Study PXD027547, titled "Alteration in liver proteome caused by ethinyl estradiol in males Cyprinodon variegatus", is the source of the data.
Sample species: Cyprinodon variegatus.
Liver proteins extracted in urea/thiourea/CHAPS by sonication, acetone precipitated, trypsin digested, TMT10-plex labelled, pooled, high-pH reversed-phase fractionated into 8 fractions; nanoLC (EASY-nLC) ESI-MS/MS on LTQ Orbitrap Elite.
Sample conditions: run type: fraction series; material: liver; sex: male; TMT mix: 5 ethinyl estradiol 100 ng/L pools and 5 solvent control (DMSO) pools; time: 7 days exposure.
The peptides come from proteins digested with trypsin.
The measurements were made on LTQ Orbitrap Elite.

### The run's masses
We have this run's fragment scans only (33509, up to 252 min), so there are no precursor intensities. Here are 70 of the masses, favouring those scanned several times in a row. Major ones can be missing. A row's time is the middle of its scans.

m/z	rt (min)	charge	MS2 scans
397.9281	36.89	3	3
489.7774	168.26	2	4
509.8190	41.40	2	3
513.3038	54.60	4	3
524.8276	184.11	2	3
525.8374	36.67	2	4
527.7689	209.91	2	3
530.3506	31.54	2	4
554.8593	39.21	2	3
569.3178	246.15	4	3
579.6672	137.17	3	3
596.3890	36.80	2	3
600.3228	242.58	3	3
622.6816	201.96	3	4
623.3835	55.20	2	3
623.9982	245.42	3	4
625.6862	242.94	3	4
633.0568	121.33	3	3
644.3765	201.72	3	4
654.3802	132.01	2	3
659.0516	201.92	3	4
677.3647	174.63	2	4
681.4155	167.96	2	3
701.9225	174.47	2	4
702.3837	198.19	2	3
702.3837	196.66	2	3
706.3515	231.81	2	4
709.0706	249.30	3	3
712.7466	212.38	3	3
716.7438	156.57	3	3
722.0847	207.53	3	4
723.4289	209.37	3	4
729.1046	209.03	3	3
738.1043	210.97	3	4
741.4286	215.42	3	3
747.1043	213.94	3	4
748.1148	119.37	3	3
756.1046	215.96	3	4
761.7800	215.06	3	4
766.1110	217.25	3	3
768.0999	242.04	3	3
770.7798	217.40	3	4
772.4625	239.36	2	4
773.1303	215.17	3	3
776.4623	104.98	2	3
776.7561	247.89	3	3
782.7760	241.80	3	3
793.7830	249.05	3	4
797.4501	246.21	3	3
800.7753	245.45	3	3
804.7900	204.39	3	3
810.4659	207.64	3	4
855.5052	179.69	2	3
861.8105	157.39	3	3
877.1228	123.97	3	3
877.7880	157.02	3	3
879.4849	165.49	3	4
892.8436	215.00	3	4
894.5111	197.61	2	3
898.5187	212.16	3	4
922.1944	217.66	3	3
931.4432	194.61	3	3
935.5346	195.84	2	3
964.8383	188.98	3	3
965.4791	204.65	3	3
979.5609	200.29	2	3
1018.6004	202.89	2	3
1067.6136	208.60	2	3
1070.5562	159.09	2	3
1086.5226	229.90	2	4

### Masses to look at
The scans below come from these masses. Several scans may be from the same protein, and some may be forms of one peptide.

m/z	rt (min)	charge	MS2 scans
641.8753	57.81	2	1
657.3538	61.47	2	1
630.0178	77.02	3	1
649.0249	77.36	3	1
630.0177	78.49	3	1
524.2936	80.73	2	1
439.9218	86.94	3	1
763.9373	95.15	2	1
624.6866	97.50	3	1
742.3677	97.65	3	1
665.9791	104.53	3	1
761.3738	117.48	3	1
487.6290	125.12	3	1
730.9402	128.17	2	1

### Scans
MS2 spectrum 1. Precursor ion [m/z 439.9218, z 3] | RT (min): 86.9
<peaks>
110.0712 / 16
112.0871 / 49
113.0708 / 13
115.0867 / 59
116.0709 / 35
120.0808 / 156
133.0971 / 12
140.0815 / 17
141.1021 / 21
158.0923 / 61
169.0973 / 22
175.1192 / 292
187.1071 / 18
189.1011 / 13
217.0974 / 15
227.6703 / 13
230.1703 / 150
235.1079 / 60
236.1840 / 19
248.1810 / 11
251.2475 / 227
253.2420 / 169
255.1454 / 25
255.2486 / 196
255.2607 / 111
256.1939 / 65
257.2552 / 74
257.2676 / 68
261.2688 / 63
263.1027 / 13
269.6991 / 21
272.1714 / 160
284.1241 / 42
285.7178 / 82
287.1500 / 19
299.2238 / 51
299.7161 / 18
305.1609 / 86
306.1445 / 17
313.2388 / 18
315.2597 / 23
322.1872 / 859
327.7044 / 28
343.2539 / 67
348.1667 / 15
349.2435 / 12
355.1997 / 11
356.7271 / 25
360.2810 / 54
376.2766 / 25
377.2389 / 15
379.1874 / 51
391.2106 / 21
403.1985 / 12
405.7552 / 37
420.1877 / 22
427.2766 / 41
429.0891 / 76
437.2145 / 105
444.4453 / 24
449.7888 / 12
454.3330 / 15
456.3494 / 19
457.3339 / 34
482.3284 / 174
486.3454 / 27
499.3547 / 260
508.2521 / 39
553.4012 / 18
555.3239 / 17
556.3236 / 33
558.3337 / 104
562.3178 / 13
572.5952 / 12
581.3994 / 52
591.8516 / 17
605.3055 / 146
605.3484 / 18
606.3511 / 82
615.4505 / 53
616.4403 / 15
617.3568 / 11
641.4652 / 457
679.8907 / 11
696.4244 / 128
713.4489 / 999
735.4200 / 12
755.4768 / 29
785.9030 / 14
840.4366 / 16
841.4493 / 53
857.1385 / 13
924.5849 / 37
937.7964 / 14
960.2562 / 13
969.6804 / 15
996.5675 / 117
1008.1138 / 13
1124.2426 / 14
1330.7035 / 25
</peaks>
Potential peptides: {"[TMT6plex]-LRVDPAN[Deamidated]FR": "confident"}
From: Hemoglobin subunit alpha-A (A0A3Q2D3G2) (or a close relative)
Assigned peaks: immonium R-NH3 (112.0871), immonium F (120.0808), internal-PA-CO (141.1021), y1-NH3+ (158.0923), internal-PA (169.0973), y1+ (175.1192), intact tag (230.1703), internal-N[Deamidated]F-CO (235.1079), internal-N[Deamidated]F (263.1027), internal-DPA (284.1241), b3++ (299.7161), y2-NH3+ (305.1609), a1+ (315.2597), y2+ (322.1872), b1+ (343.2539), b5++ (405.7552), y3-NH3+ (420.1877), y3+ (437.2145), b2-NH3+ (482.3284), b2+ (499.3547), y4+ (508.2521), b3-NH3+ (581.3994), y5+ (605.3055), b4-NH3+ (696.4244), b4+ (713.4489), b7+ (996.5675)

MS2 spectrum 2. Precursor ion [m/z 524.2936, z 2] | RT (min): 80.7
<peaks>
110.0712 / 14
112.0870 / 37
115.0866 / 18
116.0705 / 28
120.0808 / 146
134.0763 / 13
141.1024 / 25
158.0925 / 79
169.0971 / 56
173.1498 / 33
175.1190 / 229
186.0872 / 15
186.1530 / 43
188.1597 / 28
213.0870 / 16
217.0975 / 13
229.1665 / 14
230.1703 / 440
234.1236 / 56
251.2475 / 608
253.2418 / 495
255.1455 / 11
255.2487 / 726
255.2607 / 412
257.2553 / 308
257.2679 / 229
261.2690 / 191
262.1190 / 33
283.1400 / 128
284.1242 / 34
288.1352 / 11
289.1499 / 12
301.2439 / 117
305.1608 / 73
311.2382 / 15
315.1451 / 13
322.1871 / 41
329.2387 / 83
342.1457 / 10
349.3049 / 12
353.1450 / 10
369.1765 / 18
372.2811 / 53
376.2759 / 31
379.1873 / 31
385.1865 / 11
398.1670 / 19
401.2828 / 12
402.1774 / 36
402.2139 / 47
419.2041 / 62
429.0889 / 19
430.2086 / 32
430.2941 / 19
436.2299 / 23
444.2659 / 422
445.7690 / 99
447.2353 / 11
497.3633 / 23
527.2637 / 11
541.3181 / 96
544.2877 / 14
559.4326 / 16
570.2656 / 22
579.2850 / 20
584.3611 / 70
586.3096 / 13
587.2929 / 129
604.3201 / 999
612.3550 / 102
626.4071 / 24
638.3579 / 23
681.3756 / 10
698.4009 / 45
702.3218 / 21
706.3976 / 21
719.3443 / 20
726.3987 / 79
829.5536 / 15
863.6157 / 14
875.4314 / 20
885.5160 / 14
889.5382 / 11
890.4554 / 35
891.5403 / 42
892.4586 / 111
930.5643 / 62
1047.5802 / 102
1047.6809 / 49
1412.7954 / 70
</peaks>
Compared with scan 1, this peptide measures about 270.17 Da lighter. Recurring here: that scan's y1+ and y2+. Moved by the same mass: that scan's b7+ to 726.3987 (b5+ here).
Potential peptides: {"[TMT6plex]-VDPANFR": "confident"}
From: Hemoglobin subunit alpha-A (A0A3Q2D3G2) (or a close relative)
Assigned peaks: immonium R-NH3 (112.0870), immonium F (120.0808), y1-NH3+ (158.0925), y1+ (175.1190), intact tag (230.1703), internal-PAN (283.1400), internal-DPA (284.1242), a1+ (301.2439), y2-NH3+ (305.1608), y2+ (322.1871), b1+ (329.2387), internal-DPAN (398.1670), y3-NH3+ (419.2041), internal-PANF (430.2086), y3+ (436.2299), b2+ (444.2659), b3+ (541.3181), a4+ (584.3611), y5-NH3+ (587.2929), y5+ (604.3201), b4+ (612.3550), a5+ (698.4009), y6-NH3+ (702.3218), y6+ (719.3443), b5+ (726.3987), prec+ (1047.5802)

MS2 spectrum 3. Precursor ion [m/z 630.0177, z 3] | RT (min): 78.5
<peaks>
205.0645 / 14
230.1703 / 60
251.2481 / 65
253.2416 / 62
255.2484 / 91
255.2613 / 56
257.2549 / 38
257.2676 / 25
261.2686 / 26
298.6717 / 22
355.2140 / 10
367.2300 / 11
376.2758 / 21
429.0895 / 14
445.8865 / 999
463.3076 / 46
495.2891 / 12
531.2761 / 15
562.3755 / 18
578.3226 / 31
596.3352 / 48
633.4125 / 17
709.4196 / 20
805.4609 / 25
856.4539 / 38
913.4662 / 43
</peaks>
Potential peptides: {"[TMT6plex]-HGATIM[Oxidation]GAVGDAVSK[TMT6plex]": "confident"}
From: Hemoglobin subunit alpha-A (A0A3Q2D3G2) (or a close relative)
Assigned peaks: intact tag (230.1703), b4++ (298.6717), b5++ (355.2140), b1+ (367.2300), y1+ (376.2758), y2+ (463.3076), b3+ (495.2891), y3+ (562.3755), b4-H2O+ (578.3226), b4+ (596.3352), y4+ (633.4125), b5+ (709.4196), y6+ (805.4609), b6+ (856.4539)

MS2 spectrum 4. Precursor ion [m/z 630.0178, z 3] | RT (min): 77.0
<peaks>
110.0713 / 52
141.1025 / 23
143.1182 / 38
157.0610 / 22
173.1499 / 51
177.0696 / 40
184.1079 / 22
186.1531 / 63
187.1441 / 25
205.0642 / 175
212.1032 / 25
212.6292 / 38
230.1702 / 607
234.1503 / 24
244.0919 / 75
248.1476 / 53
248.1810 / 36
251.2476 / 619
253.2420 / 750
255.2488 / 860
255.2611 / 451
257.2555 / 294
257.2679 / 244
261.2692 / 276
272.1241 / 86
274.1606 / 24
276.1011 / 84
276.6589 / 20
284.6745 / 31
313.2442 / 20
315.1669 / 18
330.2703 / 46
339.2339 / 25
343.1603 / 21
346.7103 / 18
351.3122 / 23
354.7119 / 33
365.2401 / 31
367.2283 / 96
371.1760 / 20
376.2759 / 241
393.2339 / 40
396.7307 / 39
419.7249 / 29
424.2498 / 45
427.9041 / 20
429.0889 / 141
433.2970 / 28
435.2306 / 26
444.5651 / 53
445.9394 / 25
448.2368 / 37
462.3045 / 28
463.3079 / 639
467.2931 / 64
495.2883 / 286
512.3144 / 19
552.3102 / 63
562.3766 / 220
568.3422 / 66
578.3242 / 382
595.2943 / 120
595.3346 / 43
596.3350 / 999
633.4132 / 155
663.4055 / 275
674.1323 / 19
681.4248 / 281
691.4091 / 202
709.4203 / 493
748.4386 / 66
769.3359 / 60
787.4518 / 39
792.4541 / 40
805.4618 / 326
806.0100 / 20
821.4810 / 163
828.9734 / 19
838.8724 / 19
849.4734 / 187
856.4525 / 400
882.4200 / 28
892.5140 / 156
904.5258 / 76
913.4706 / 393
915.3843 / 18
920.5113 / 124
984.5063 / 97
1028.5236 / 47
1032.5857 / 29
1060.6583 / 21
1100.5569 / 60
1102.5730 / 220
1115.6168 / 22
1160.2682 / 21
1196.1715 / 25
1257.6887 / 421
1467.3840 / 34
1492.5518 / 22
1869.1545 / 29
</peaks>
The same precursor as scan 3. Shared peaks include scan 3's b4+, b5+, b6+, y1+, y2+, y3+, y4+ and y6+.
Potential peptides: {"[TMT6plex]-HGATIM[Oxidation]GAVGDAVSK[TMT6plex]": "confident"}
From: Hemoglobin subunit alpha-A (A0A3Q2D3G2) (or a close relative)
Assigned peaks: immonium H (110.0713), b2++ (212.6292), intact tag (230.1702), internal-GDA (244.0919), b3++ (248.1476), internal-VGD (272.1241), internal-M[Oxidation]GA (276.1011), a1+ (339.2339), internal-AVGD (343.1603), b1+ (367.2283), y1+ (376.2759), b6-H2O++ (419.7249), b2+ (424.2498), b7-H2O++ (448.2368), y2+ (463.3079), a3+ (467.2931), b3+ (495.2883), y3+ (562.3766), a4+ (568.3422), b4-H2O+ (578.3242), b4+ (596.3350), y4+ (633.4132), a5+ (681.4248), b5-H2O+ (691.4091), b5+ (709.4203), y5+ (748.4386), y6-H2O+ (787.4518), b6-CH4SO+ (792.4541), y6+ (805.4618), b7-CH4SO+ (849.4734), b6+ (856.4525), y7+ (904.5258), b7+ (913.4706), b8-CH4SO+ (920.5113), b8+ (984.5063), y9+ (1032.5857)

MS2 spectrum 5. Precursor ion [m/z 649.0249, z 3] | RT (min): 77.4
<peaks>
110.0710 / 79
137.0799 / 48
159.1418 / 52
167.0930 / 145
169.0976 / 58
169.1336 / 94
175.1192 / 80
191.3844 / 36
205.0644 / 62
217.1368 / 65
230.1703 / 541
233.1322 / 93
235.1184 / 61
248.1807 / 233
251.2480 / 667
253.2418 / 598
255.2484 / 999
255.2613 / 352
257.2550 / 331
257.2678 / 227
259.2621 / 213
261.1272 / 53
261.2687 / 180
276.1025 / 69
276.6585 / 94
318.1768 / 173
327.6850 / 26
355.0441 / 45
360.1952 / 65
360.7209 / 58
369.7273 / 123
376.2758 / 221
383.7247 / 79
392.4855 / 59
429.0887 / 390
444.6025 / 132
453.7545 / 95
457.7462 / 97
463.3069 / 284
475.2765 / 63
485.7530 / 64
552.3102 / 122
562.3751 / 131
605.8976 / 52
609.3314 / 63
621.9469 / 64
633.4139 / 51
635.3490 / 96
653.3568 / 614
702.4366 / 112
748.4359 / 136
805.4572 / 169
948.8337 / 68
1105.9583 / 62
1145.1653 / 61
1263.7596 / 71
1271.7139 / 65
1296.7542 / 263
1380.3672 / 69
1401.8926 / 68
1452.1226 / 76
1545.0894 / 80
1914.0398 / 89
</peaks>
Against scan 4, this peptide measures about 57.02 Da heavier. Shared peaks include scan 4's y1+, y2+, y3+, y4+, y5+ and y6+. Moved by the same mass, divided by the ion's charge: that scan's b3+ to 552.3102, b3++ to 276.6585, b4+ to 653.3568.
Potential peptides: {"[TMT6plex]-H[Carbamidomethyl]GATIM[Oxidation]GAVGDAVSK[TMT6plex]": "leaning"}
From: Hemoglobin subunit alpha-A (A0A3Q2D3G2) (or a close relative), if the peptide is right
Assigned peaks: immonium H (110.0710), intact tag (230.1703), internal-M[Oxidation]GA (276.1025), b3++ (276.6585), b4-H2O++ (318.1768), y1+ (376.2758), b5++ (383.7247), y2+ (463.3069), b7++ (485.7530), b3+ (552.3102), y3+ (562.3751), y4+ (633.4139), b4-H2O+ (635.3490), b4+ (653.3568), y5+ (748.4359), y6+ (805.4572)

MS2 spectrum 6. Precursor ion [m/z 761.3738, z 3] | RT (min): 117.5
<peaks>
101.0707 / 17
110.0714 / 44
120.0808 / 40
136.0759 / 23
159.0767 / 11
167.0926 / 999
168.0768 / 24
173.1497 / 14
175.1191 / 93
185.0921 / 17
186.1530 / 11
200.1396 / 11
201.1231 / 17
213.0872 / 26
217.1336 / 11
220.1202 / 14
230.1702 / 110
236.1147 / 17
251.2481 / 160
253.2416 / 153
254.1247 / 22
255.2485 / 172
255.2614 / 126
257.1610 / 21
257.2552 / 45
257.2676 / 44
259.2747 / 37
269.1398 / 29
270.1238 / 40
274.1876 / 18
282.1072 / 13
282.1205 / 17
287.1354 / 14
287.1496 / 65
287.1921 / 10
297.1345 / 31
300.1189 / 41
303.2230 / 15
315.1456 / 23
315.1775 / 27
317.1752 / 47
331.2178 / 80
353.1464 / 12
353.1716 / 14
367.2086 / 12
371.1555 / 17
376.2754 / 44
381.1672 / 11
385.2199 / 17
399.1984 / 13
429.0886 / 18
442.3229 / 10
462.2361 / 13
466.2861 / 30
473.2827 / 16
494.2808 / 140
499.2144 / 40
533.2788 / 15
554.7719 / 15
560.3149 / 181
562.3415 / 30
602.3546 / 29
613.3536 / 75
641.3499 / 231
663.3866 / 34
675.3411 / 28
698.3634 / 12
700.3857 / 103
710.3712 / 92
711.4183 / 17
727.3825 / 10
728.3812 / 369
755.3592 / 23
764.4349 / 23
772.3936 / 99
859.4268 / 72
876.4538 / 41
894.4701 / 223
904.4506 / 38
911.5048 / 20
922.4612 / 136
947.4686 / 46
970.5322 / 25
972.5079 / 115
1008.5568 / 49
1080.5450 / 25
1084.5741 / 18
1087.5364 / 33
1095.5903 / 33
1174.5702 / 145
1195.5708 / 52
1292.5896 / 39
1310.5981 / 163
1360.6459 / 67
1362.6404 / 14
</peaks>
Potential peptides: {"[TMT6plex]-TYFSH[Carbamidomethyl]WSDLSPDSAQVR": "fairly confident"}
From: Hemoglobin subunit alpha-A (A0A3Q2D3G2) (or a close relative)
Assigned peaks: immonium Q (101.0707), immonium H (110.0714), immonium F (120.0808), immonium Y (136.0759), internal-SA (159.0767), y1+ (175.1191), internal-SP (185.0921), internal-LS (201.1231), internal-PD (213.0872), intact tag (230.1702), internal-SH[Carbamidomethyl]-CO (254.1247), y2-NH3+ (257.1610), y2+ (274.1876), internal-SPD-H2O (282.1072), internal-SH[Carbamidomethyl] (282.1205), internal-SAQ (287.1354), internal-SPD (300.1189), a1+ (303.2230), b1+ (331.2178), internal-H[Carbamidomethyl]W-CO (353.1716), internal-PDSA (371.1555), internal-H[Carbamidomethyl]W (381.1672), y3-NH3+ (385.2199), a2+ (466.2861), y4+ (473.2827), b2+ (494.2808), internal-PDSAQ (499.2144), b6++ (554.7719), y5+ (560.3149), a3+ (613.3536), b3+ (641.3499), y6+ (675.3411), a4+ (700.3857), b4-H2O+ (710.3712), b4+ (728.3812), y7+ (772.3936), y8+ (859.4268), a5+ (894.4701), b5-H2O+ (904.4506), b5+ (922.4612), y9+ (972.5079), y10+ (1087.5364), y11+ (1174.5702), b7+ (1195.5708), b8-H2O+ (1292.5896), b8+ (1310.5981), y12+ (1360.6459)

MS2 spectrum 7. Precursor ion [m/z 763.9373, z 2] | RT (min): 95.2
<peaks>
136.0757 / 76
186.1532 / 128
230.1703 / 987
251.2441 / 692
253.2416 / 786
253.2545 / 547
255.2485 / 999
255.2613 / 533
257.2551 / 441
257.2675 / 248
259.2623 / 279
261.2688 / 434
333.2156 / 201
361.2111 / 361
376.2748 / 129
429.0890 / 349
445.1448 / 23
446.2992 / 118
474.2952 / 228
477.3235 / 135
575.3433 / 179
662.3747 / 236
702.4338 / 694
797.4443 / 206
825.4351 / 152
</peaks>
Potential peptides: {"[TMT6plex]-MLTSYPQTK[TMT6plex]": "confident"}
From: Hemoglobin subunit alpha-A (A0A3Q2D3G2) (or a close relative)
Assigned peaks: immonium Y (136.0757), intact tag (230.1703), a1+ (333.2156), b1+ (361.2111), y1+ (376.2748), a2+ (446.2992), b2+ (474.2952), y2+ (477.3235), b3+ (575.3433), b4+ (662.3747), y4+ (702.4338), a5+ (797.4443), b5+ (825.4351)

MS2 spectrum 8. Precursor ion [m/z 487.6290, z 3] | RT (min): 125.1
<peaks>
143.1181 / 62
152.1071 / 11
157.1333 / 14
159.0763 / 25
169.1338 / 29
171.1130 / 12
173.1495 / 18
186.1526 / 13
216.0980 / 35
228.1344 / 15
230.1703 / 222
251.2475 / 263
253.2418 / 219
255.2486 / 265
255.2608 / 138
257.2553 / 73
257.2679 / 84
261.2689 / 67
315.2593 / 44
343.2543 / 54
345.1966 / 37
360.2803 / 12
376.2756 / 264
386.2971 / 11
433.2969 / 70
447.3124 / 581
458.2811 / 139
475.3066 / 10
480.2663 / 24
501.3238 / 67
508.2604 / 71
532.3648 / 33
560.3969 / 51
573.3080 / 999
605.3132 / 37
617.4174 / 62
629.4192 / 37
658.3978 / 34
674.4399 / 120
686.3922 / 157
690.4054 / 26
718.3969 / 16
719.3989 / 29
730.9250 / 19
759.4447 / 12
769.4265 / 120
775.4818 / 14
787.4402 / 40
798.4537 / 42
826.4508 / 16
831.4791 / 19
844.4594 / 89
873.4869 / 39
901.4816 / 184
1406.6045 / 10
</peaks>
Potential peptides: {"[TMT6plex]-IDDLTGGLAK[TMT6plex]": "confident"}
From: Hemoglobin subunit alpha-A (A0A3Q2D3G2) (or a close relative)
Assigned peaks: internal-GL-CO (143.1181), internal-TG (159.0763), internal-GL (171.1130), internal-TGG (216.0980), internal-GGL (228.1344), intact tag (230.1703), a1+ (315.2593), b1+ (343.2543), y1+ (376.2756), y2+ (447.3124), b2+ (458.2811), y3+ (560.3969), b3+ (573.3080), y4+ (617.4174), a4+ (658.3978), y5+ (674.4399), b4+ (686.3922), a5+ (759.4447), b5-H2O+ (769.4265), y6+ (775.4818), b5+ (787.4402), b6-H2O+ (826.4508), b6+ (844.4594), a7+ (873.4869), b7+ (901.4816)

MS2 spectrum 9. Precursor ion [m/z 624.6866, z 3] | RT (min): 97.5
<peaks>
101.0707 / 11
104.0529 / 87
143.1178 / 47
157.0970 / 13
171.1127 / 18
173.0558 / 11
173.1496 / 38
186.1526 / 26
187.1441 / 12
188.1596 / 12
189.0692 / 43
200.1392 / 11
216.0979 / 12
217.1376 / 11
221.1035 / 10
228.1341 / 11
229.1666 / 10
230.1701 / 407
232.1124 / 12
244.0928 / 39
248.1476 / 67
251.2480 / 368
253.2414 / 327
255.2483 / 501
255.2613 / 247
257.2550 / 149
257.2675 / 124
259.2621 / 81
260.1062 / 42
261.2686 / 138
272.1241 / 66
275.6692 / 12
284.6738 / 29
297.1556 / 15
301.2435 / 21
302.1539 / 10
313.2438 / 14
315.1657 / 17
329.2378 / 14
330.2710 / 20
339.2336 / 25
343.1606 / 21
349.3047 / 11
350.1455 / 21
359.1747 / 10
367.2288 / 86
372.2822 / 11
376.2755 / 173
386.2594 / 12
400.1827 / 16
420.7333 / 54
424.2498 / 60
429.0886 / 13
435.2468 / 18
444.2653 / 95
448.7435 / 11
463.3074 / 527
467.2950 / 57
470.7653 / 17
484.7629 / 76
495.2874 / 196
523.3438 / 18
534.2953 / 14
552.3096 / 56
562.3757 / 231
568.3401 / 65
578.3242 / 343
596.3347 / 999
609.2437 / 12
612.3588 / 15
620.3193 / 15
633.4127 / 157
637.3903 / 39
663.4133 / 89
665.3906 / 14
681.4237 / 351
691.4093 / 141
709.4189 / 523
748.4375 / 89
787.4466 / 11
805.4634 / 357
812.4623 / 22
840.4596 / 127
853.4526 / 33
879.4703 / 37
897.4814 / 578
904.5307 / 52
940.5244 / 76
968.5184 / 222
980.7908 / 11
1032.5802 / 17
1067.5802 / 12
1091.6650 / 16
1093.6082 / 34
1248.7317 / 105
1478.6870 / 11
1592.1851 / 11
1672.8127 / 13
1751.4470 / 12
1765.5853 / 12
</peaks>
Compared with scan 3, the neutral mass is about 15.99 Da lighter. The peaks in common include that scan's b3+, b4+, b5+, y1+, y2+, y3+, y4+ and y6+. Moved by the same mass: that scan's b6+ to 840.4596.
Potential peptides: {"[TMT6plex]-HGATIMGAVGDAVSK[TMT6plex]": "confident"}
From: Hemoglobin subunit alpha-A (A0A3Q2D3G2) (or a close relative)
Assigned peaks: immonium M (104.0529), internal-AV-CO (143.1178), internal-VG (157.0970), internal-AV (171.1127), internal-GD (173.0558), internal-MG (189.0692), internal-GAV (228.1341), intact tag (230.1701), internal-GDA (244.0928), b3++ (248.1476), internal-MGA (260.1062), internal-VGD (272.1241), internal-IMG (302.1539), a1+ (339.2336), internal-AVGD (343.1606), internal-MGAV (359.1747), b1+ (367.2288), y1+ (376.2755), b6++ (420.7333), b2+ (424.2498), y2+ (463.3074), a3+ (467.2950), b8++ (484.7629), b3+ (495.2874), b9++ (534.2953), y3+ (562.3757), a4+ (568.3401), b4-H2O+ (578.3242), b4+ (596.3347), b11++ (620.3193), y4+ (633.4127), a5+ (681.4237), b5-H2O+ (691.4093), b5+ (709.4189), y5+ (748.4375), y6-H2O+ (787.4466), y6+ (805.4634), a6+ (812.4623), b6+ (840.4596), b7-H2O+ (879.4703), b7+ (897.4814), y7+ (904.5307), a8+ (940.5244), b8+ (968.5184), y9+ (1032.5802), b9+ (1067.5802)

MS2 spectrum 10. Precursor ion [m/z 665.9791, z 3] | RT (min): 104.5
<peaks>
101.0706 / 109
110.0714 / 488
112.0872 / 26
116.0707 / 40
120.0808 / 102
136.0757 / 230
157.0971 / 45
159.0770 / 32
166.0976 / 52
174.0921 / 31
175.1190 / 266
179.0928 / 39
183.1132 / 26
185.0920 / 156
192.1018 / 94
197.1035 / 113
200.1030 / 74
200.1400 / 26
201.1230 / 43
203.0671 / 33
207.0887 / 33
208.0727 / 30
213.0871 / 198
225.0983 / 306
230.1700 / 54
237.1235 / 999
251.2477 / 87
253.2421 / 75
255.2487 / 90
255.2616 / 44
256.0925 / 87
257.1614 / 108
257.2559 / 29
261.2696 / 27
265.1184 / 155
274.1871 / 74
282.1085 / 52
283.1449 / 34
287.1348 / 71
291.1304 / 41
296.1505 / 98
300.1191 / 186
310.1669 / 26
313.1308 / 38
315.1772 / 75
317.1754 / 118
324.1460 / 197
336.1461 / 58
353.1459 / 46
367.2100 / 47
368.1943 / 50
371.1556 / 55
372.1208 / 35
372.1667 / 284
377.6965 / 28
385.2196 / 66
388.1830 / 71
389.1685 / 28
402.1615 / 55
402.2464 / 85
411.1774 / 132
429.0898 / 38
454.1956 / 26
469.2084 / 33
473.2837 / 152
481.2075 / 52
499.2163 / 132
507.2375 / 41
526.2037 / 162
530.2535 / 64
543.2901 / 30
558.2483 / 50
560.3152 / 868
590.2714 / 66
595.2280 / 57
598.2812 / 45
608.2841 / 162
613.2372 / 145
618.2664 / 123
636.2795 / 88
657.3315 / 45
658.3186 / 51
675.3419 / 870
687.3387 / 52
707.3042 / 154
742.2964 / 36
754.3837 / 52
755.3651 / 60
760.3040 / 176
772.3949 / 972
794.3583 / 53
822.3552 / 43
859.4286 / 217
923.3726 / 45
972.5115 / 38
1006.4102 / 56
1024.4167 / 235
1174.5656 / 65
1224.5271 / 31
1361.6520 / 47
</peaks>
Relative to scan 6, this peptide measures about 286.18 Da lighter. Shared peaks include that scan's y2+, y4+, y5+, y6+, y7+, y8+, y9+ and y11+. Moved by the same mass: scan 6's b5+ to 636.2795, b8+ to 1024.4167.
Potential peptides: {"TYFSHWSDLSPDSAQVR": "confident"}
From: Hemoglobin subunit alpha-A (A0A3Q2D3G2) (or a close relative)
Assigned peaks: immonium Q (101.0706), immonium H (110.0714), immonium R-NH3 (112.0872), immonium F (120.0808), immonium Y (136.0757), internal-SP-CO (157.0971), internal-SA (159.0770), y1+ (175.1190), internal-LS-H2O (183.1132), internal-SP (185.0920), internal-SH-CO (197.1035), internal-AQ (200.1030), internal-LS (201.1230), internal-SD (203.0671), internal-SH-H2O (207.0887), internal-PD (213.0871), internal-SH (225.0983), a2+ (237.1235), y2-NH3+ (257.1614), b2+ (265.1184), y2+ (274.1871), internal-SPD-H2O (282.1085), internal-SAQ (287.1348), internal-HW-CO (296.1505), internal-SPD (300.1191), internal-HW (324.1460), internal-PDSA (371.1556), internal-FSH (372.1667), y7-H2O++ (377.6965), y3-NH3+ (385.2196), internal-DSAQ (402.1615), y3+ (402.2464), internal-SHW (411.1774), y4+ (473.2837), b4-H2O+ (481.2075), b4+ (499.2163), internal-HWSD (526.2037), y5-NH3+ (543.2901), internal-FSHW (558.2483), y5+ (560.3152), internal-PDSAQV (598.2812), a5+ (608.2841), b5-H2O+ (618.2664), b5+ (636.2795), y6-H2O+ (657.3315), y6-NH3+ (658.3186), y6+ (675.3419), y7-H2O+ (754.3837), y7-NH3+ (755.3651), y7+ (772.3949), a6+ (794.3583), b6+ (822.3552), y8+ (859.4286), y9+ (972.5115), b8-H2O+ (1006.4102), b8+ (1024.4167), y11+ (1174.5656), b10+ (1224.5271)

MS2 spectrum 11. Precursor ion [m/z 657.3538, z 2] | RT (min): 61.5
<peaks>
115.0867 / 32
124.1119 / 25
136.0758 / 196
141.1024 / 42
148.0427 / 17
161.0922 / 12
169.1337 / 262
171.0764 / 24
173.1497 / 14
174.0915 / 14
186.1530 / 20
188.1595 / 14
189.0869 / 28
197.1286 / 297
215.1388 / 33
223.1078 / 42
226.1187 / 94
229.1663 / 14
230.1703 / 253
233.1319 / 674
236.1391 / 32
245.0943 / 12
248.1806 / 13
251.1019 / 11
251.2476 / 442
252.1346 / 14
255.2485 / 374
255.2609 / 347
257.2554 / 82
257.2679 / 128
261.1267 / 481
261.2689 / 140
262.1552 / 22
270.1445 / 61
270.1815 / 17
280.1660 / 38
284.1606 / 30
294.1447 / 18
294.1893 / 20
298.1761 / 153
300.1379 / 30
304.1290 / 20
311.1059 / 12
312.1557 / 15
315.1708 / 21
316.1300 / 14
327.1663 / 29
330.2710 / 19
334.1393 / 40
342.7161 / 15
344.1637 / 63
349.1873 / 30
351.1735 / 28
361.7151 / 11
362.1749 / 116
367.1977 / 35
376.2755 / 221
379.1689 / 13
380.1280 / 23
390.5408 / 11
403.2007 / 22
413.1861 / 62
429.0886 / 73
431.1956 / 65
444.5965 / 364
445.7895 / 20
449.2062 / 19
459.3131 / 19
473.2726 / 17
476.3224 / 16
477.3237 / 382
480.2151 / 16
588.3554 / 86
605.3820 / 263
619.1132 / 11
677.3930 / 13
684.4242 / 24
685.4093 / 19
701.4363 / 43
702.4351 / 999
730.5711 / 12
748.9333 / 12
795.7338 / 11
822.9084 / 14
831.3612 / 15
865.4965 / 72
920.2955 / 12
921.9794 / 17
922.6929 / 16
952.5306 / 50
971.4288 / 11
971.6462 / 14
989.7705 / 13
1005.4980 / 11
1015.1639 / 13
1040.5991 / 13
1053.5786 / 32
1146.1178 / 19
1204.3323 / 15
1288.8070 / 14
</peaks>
Relative to scan 7, this peptide measures about 213.17 Da lighter. Recurring here: scan 7's y1+, y2+ and y4+. Shifted by that mass: scan 7's b2+ to 261.1267, b3+ to 362.1749, b4+ to 449.2062.
Potential peptides: {"M[Oxidation]LTSYPQTK[TMT6plex]": "confident"}
From: Hemoglobin subunit alpha-A (A0A3Q2D3G2) (or a close relative)
Assigned peaks: immonium Y (136.0758), internal-TS-CO (161.0922), internal-TS-H2O (171.0764), internal-TS (189.0869), b2-CH4SO+ (197.1286), internal-LT (215.1388), internal-SY-CO (223.1078), internal-PQ (226.1187), intact tag (230.1703), a2+ (233.1319), internal-SY (251.1019), b2+ (261.1267), b3-CH4SO+ (298.1761), internal-PQT (327.1663), y4-H2O++ (342.7161), b3-H2O+ (344.1637), b3+ (362.1749), y1+ (376.2755), b4-H2O+ (431.1956), b4+ (449.2062), y2-H2O+ (459.3131), y2+ (477.3237), y3-NH3+ (588.3554), y3+ (605.3820), y4-H2O+ (684.4242), y4-NH3+ (685.4093), y4+ (702.4351), y5+ (865.4965), y6+ (952.5306), y7+ (1053.5786)

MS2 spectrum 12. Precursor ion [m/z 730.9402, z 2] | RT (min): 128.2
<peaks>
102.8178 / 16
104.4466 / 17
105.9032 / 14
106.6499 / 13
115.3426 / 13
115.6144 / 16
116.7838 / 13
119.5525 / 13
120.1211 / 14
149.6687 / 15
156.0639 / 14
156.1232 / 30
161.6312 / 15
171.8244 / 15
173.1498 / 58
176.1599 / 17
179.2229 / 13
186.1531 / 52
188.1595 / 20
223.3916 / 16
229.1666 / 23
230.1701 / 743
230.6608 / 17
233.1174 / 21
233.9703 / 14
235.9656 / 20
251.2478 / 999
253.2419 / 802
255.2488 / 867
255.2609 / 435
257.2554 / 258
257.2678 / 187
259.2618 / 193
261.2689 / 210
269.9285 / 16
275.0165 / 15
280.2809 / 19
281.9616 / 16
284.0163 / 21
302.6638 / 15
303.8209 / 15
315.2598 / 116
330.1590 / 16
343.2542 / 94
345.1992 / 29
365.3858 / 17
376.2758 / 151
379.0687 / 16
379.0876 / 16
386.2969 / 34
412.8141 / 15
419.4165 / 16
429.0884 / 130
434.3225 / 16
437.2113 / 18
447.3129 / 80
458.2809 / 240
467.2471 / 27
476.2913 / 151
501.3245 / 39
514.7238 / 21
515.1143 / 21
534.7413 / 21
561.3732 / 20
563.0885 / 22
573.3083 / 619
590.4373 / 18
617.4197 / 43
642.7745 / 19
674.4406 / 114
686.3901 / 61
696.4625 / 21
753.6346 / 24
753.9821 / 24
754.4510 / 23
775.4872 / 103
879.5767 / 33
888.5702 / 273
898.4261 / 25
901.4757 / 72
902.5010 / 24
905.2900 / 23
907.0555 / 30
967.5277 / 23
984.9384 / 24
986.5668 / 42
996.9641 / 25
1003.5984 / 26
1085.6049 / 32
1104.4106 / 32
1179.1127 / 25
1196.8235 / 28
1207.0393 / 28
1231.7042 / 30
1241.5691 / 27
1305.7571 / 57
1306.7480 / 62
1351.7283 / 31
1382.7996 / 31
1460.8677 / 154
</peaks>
The same neutral mass as scan 8, in a different charge state, but 3 min later. The peaks in common include scan 8's b3+, b4+, b7+, y1+, y2+, y4+, y5+ and y6+.
Potential peptides: {"[TMT6plex]-IDDLTGGLAK[TMT6plex]": "confident"}
From: Hemoglobin subunit alpha-A (A0A3Q2D3G2) (or a close relative)
Assigned peaks: intact tag (230.1701), a1+ (315.2598), b1+ (343.2542), y1+ (376.2758), y2+ (447.3129), b2+ (458.2809), b3+ (573.3083), y4+ (617.4197), y5+ (674.4406), b4+ (686.3901), y6+ (775.4872), y7+ (888.5702), b7+ (901.4757), y8-NH3+ (986.5668), y8+ (1003.5984), b9+ (1085.6049), prec+ (1460.8677)

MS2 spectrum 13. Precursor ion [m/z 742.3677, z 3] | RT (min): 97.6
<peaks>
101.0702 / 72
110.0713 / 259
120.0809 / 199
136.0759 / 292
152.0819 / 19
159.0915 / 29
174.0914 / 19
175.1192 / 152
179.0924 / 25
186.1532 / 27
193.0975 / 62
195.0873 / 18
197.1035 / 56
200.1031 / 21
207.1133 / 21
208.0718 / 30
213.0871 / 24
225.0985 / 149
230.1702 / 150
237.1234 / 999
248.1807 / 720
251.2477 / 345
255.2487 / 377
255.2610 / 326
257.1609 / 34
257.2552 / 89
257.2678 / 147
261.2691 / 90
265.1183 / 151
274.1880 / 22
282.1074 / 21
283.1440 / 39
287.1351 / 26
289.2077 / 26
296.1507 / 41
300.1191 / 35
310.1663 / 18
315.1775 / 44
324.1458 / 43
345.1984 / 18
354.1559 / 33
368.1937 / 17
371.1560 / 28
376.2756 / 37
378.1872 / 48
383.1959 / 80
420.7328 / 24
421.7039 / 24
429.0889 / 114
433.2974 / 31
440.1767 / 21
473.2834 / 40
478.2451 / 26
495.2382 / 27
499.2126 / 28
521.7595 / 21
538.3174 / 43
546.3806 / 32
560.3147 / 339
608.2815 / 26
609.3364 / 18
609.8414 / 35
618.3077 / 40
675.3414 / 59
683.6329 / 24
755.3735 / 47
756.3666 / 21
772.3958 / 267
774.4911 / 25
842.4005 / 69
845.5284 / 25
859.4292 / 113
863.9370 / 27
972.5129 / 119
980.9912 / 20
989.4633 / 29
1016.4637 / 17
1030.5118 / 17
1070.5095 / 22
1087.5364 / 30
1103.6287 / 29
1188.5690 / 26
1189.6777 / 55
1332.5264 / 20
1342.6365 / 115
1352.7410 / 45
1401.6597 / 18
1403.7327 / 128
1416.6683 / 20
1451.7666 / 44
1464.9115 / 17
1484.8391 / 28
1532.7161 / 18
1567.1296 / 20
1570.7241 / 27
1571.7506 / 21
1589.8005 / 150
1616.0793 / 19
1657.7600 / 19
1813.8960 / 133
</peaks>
Compared with scan 6, this peptide measures about 57.02 Da lighter. Recurring here: scan 6's y2+, y4+, y5+, y6+, y7+, y8+, y9+ and y10+.
Potential peptides: {"[TMT6plex]-TYFSHWSDLSPDSAQVR": "confident"}
From: Hemoglobin subunit alpha-A (A0A3Q2D3G2) (or a close relative)
Assigned peaks: immonium Q (101.0702), immonium H (110.0713), immonium F (120.0809), immonium Y (136.0759), immonium W (159.0915), y1+ (175.1192), intact tag (230.1702), y2-NH3+ (257.1609), y2+ (274.1880), internal-SPD-H2O (282.1074), internal-SAQ (287.1351), internal-SPD (300.1191), internal-PDSA (371.1560), y7-NH3++ (378.1872), y8-NH3++ (421.7039), y4+ (473.2834), y9-NH3++ (478.2451), internal-PDSAQ (499.2126), y5+ (560.3147), y6+ (675.3414), y7-NH3+ (755.3735), y7+ (772.3958), y8-NH3+ (842.4005), y8+ (859.4292), y9+ (972.5129), y10-NH3+ (1070.5095), y10+ (1087.5364), y12-H2O+ (1342.6365)

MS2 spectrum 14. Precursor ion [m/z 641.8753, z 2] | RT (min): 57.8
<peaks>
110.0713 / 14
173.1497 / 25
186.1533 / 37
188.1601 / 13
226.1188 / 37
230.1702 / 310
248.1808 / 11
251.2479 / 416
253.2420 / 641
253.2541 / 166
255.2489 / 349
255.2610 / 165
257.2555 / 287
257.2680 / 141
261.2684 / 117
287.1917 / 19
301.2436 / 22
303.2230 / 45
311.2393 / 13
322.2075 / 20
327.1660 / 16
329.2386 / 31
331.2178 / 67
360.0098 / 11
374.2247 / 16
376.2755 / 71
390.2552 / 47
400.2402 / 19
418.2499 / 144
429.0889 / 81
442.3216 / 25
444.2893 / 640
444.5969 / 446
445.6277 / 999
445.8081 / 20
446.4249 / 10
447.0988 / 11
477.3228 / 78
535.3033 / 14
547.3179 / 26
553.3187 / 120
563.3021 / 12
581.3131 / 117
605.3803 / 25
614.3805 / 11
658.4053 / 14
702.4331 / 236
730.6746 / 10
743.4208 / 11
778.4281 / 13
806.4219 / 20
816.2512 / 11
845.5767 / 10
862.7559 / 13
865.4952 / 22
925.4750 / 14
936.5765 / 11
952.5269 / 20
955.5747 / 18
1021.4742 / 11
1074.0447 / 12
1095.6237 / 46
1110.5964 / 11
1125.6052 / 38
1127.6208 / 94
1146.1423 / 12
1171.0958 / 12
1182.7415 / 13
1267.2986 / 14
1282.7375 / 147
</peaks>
Compared with scan 7, the neutral mass is about 244.12 Da lighter. Shared peaks include that scan's y1+, y2+ and y4+. Shifted by that mass: that scan's b3+ to 331.2178 (b1+ here), b4+ to 418.2499 (b2+ here), b5+ to 581.3131 (b3+ here).
Potential peptides: {"[TMT6plex]-TSYPQTK[TMT6plex]": "confident"}
From: Hemoglobin subunit alpha-A (A0A3Q2D3G2) (or a close relative)
Assigned peaks: intact tag (230.1702), a1+ (303.2230), b1+ (331.2178), y1+ (376.2755), a2+ (390.2552), b2-H2O+ (400.2402), b2+ (418.2499), y2+ (477.3228), a3+ (553.3187), b3-H2O+ (563.3021), b3+ (581.3131), y3+ (605.3803), y4+ (702.4331), a5+ (778.4281), b5+ (806.4219), y5+ (865.4952), y6+ (952.5269), prec+ (1282.7375)

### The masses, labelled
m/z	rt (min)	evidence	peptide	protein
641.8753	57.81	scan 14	[TMT6plex]-TSYPQTK[TMT6plex]	Hemoglobin subunit alpha-A (A0A3Q2D3G2) (or a close relative)
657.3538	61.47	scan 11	M[Oxidation]LTSYPQTK[TMT6plex]	Hemoglobin subunit alpha-A (A0A3Q2D3G2) (or a close relative)
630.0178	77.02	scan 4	[TMT6plex]-HGATIM[Oxidation]GAVGDAVSK[TMT6plex]	Hemoglobin subunit alpha-A (A0A3Q2D3G2) (or a close relative)
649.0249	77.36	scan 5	[TMT6plex]-H[Carbamidomethyl]GATIM[Oxidation]GAVGDAVSK[TMT6plex] (uncertain)	Hemoglobin subunit alpha-A (A0A3Q2D3G2) (or a close relative), if the peptide is right
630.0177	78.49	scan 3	[TMT6plex]-HGATIM[Oxidation]GAVGDAVSK[TMT6plex]	Hemoglobin subunit alpha-A (A0A3Q2D3G2) (or a close relative)
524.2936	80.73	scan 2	[TMT6plex]-VDPANFR	Hemoglobin subunit alpha-A (A0A3Q2D3G2) (or a close relative)
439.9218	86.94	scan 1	[TMT6plex]-LRVDPAN[Deamidated]FR	Hemoglobin subunit alpha-A (A0A3Q2D3G2) (or a close relative)
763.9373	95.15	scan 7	[TMT6plex]-MLTSYPQTK[TMT6plex]	Hemoglobin subunit alpha-A (A0A3Q2D3G2) (or a close relative)
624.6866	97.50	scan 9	[TMT6plex]-HGATIMGAVGDAVSK[TMT6plex]	Hemoglobin subunit alpha-A (A0A3Q2D3G2) (or a close relative)
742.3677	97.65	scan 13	[TMT6plex]-TYFSHWSDLSPDSAQVR	Hemoglobin subunit alpha-A (A0A3Q2D3G2) (or a close relative)
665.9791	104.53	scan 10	TYFSHWSDLSPDSAQVR	Hemoglobin subunit alpha-A (A0A3Q2D3G2) (or a close relative)
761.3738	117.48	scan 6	[TMT6plex]-TYFSH[Carbamidomethyl]WSDLSPDSAQVR	Hemoglobin subunit alpha-A (A0A3Q2D3G2) (or a close relative)
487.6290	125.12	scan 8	[TMT6plex]-IDDLTGGLAK[TMT6plex]	Hemoglobin subunit alpha-A (A0A3Q2D3G2) (or a close relative)
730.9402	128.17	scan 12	[TMT6plex]-IDDLTGGLAK[TMT6plex]	Hemoglobin subunit alpha-A (A0A3Q2D3G2) (or a close relative)

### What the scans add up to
- Scans 1, 2, 3, 4, 6, 7, 8, 9, 10, 11, 12, 13 and 14: 7 peptides of Hemoglobin subunit alpha-A (A0A3Q2D3G2). These scans cover residues 33-58, 60-84 and 93-101 of its 143 residues. Scan 5 may belong here too.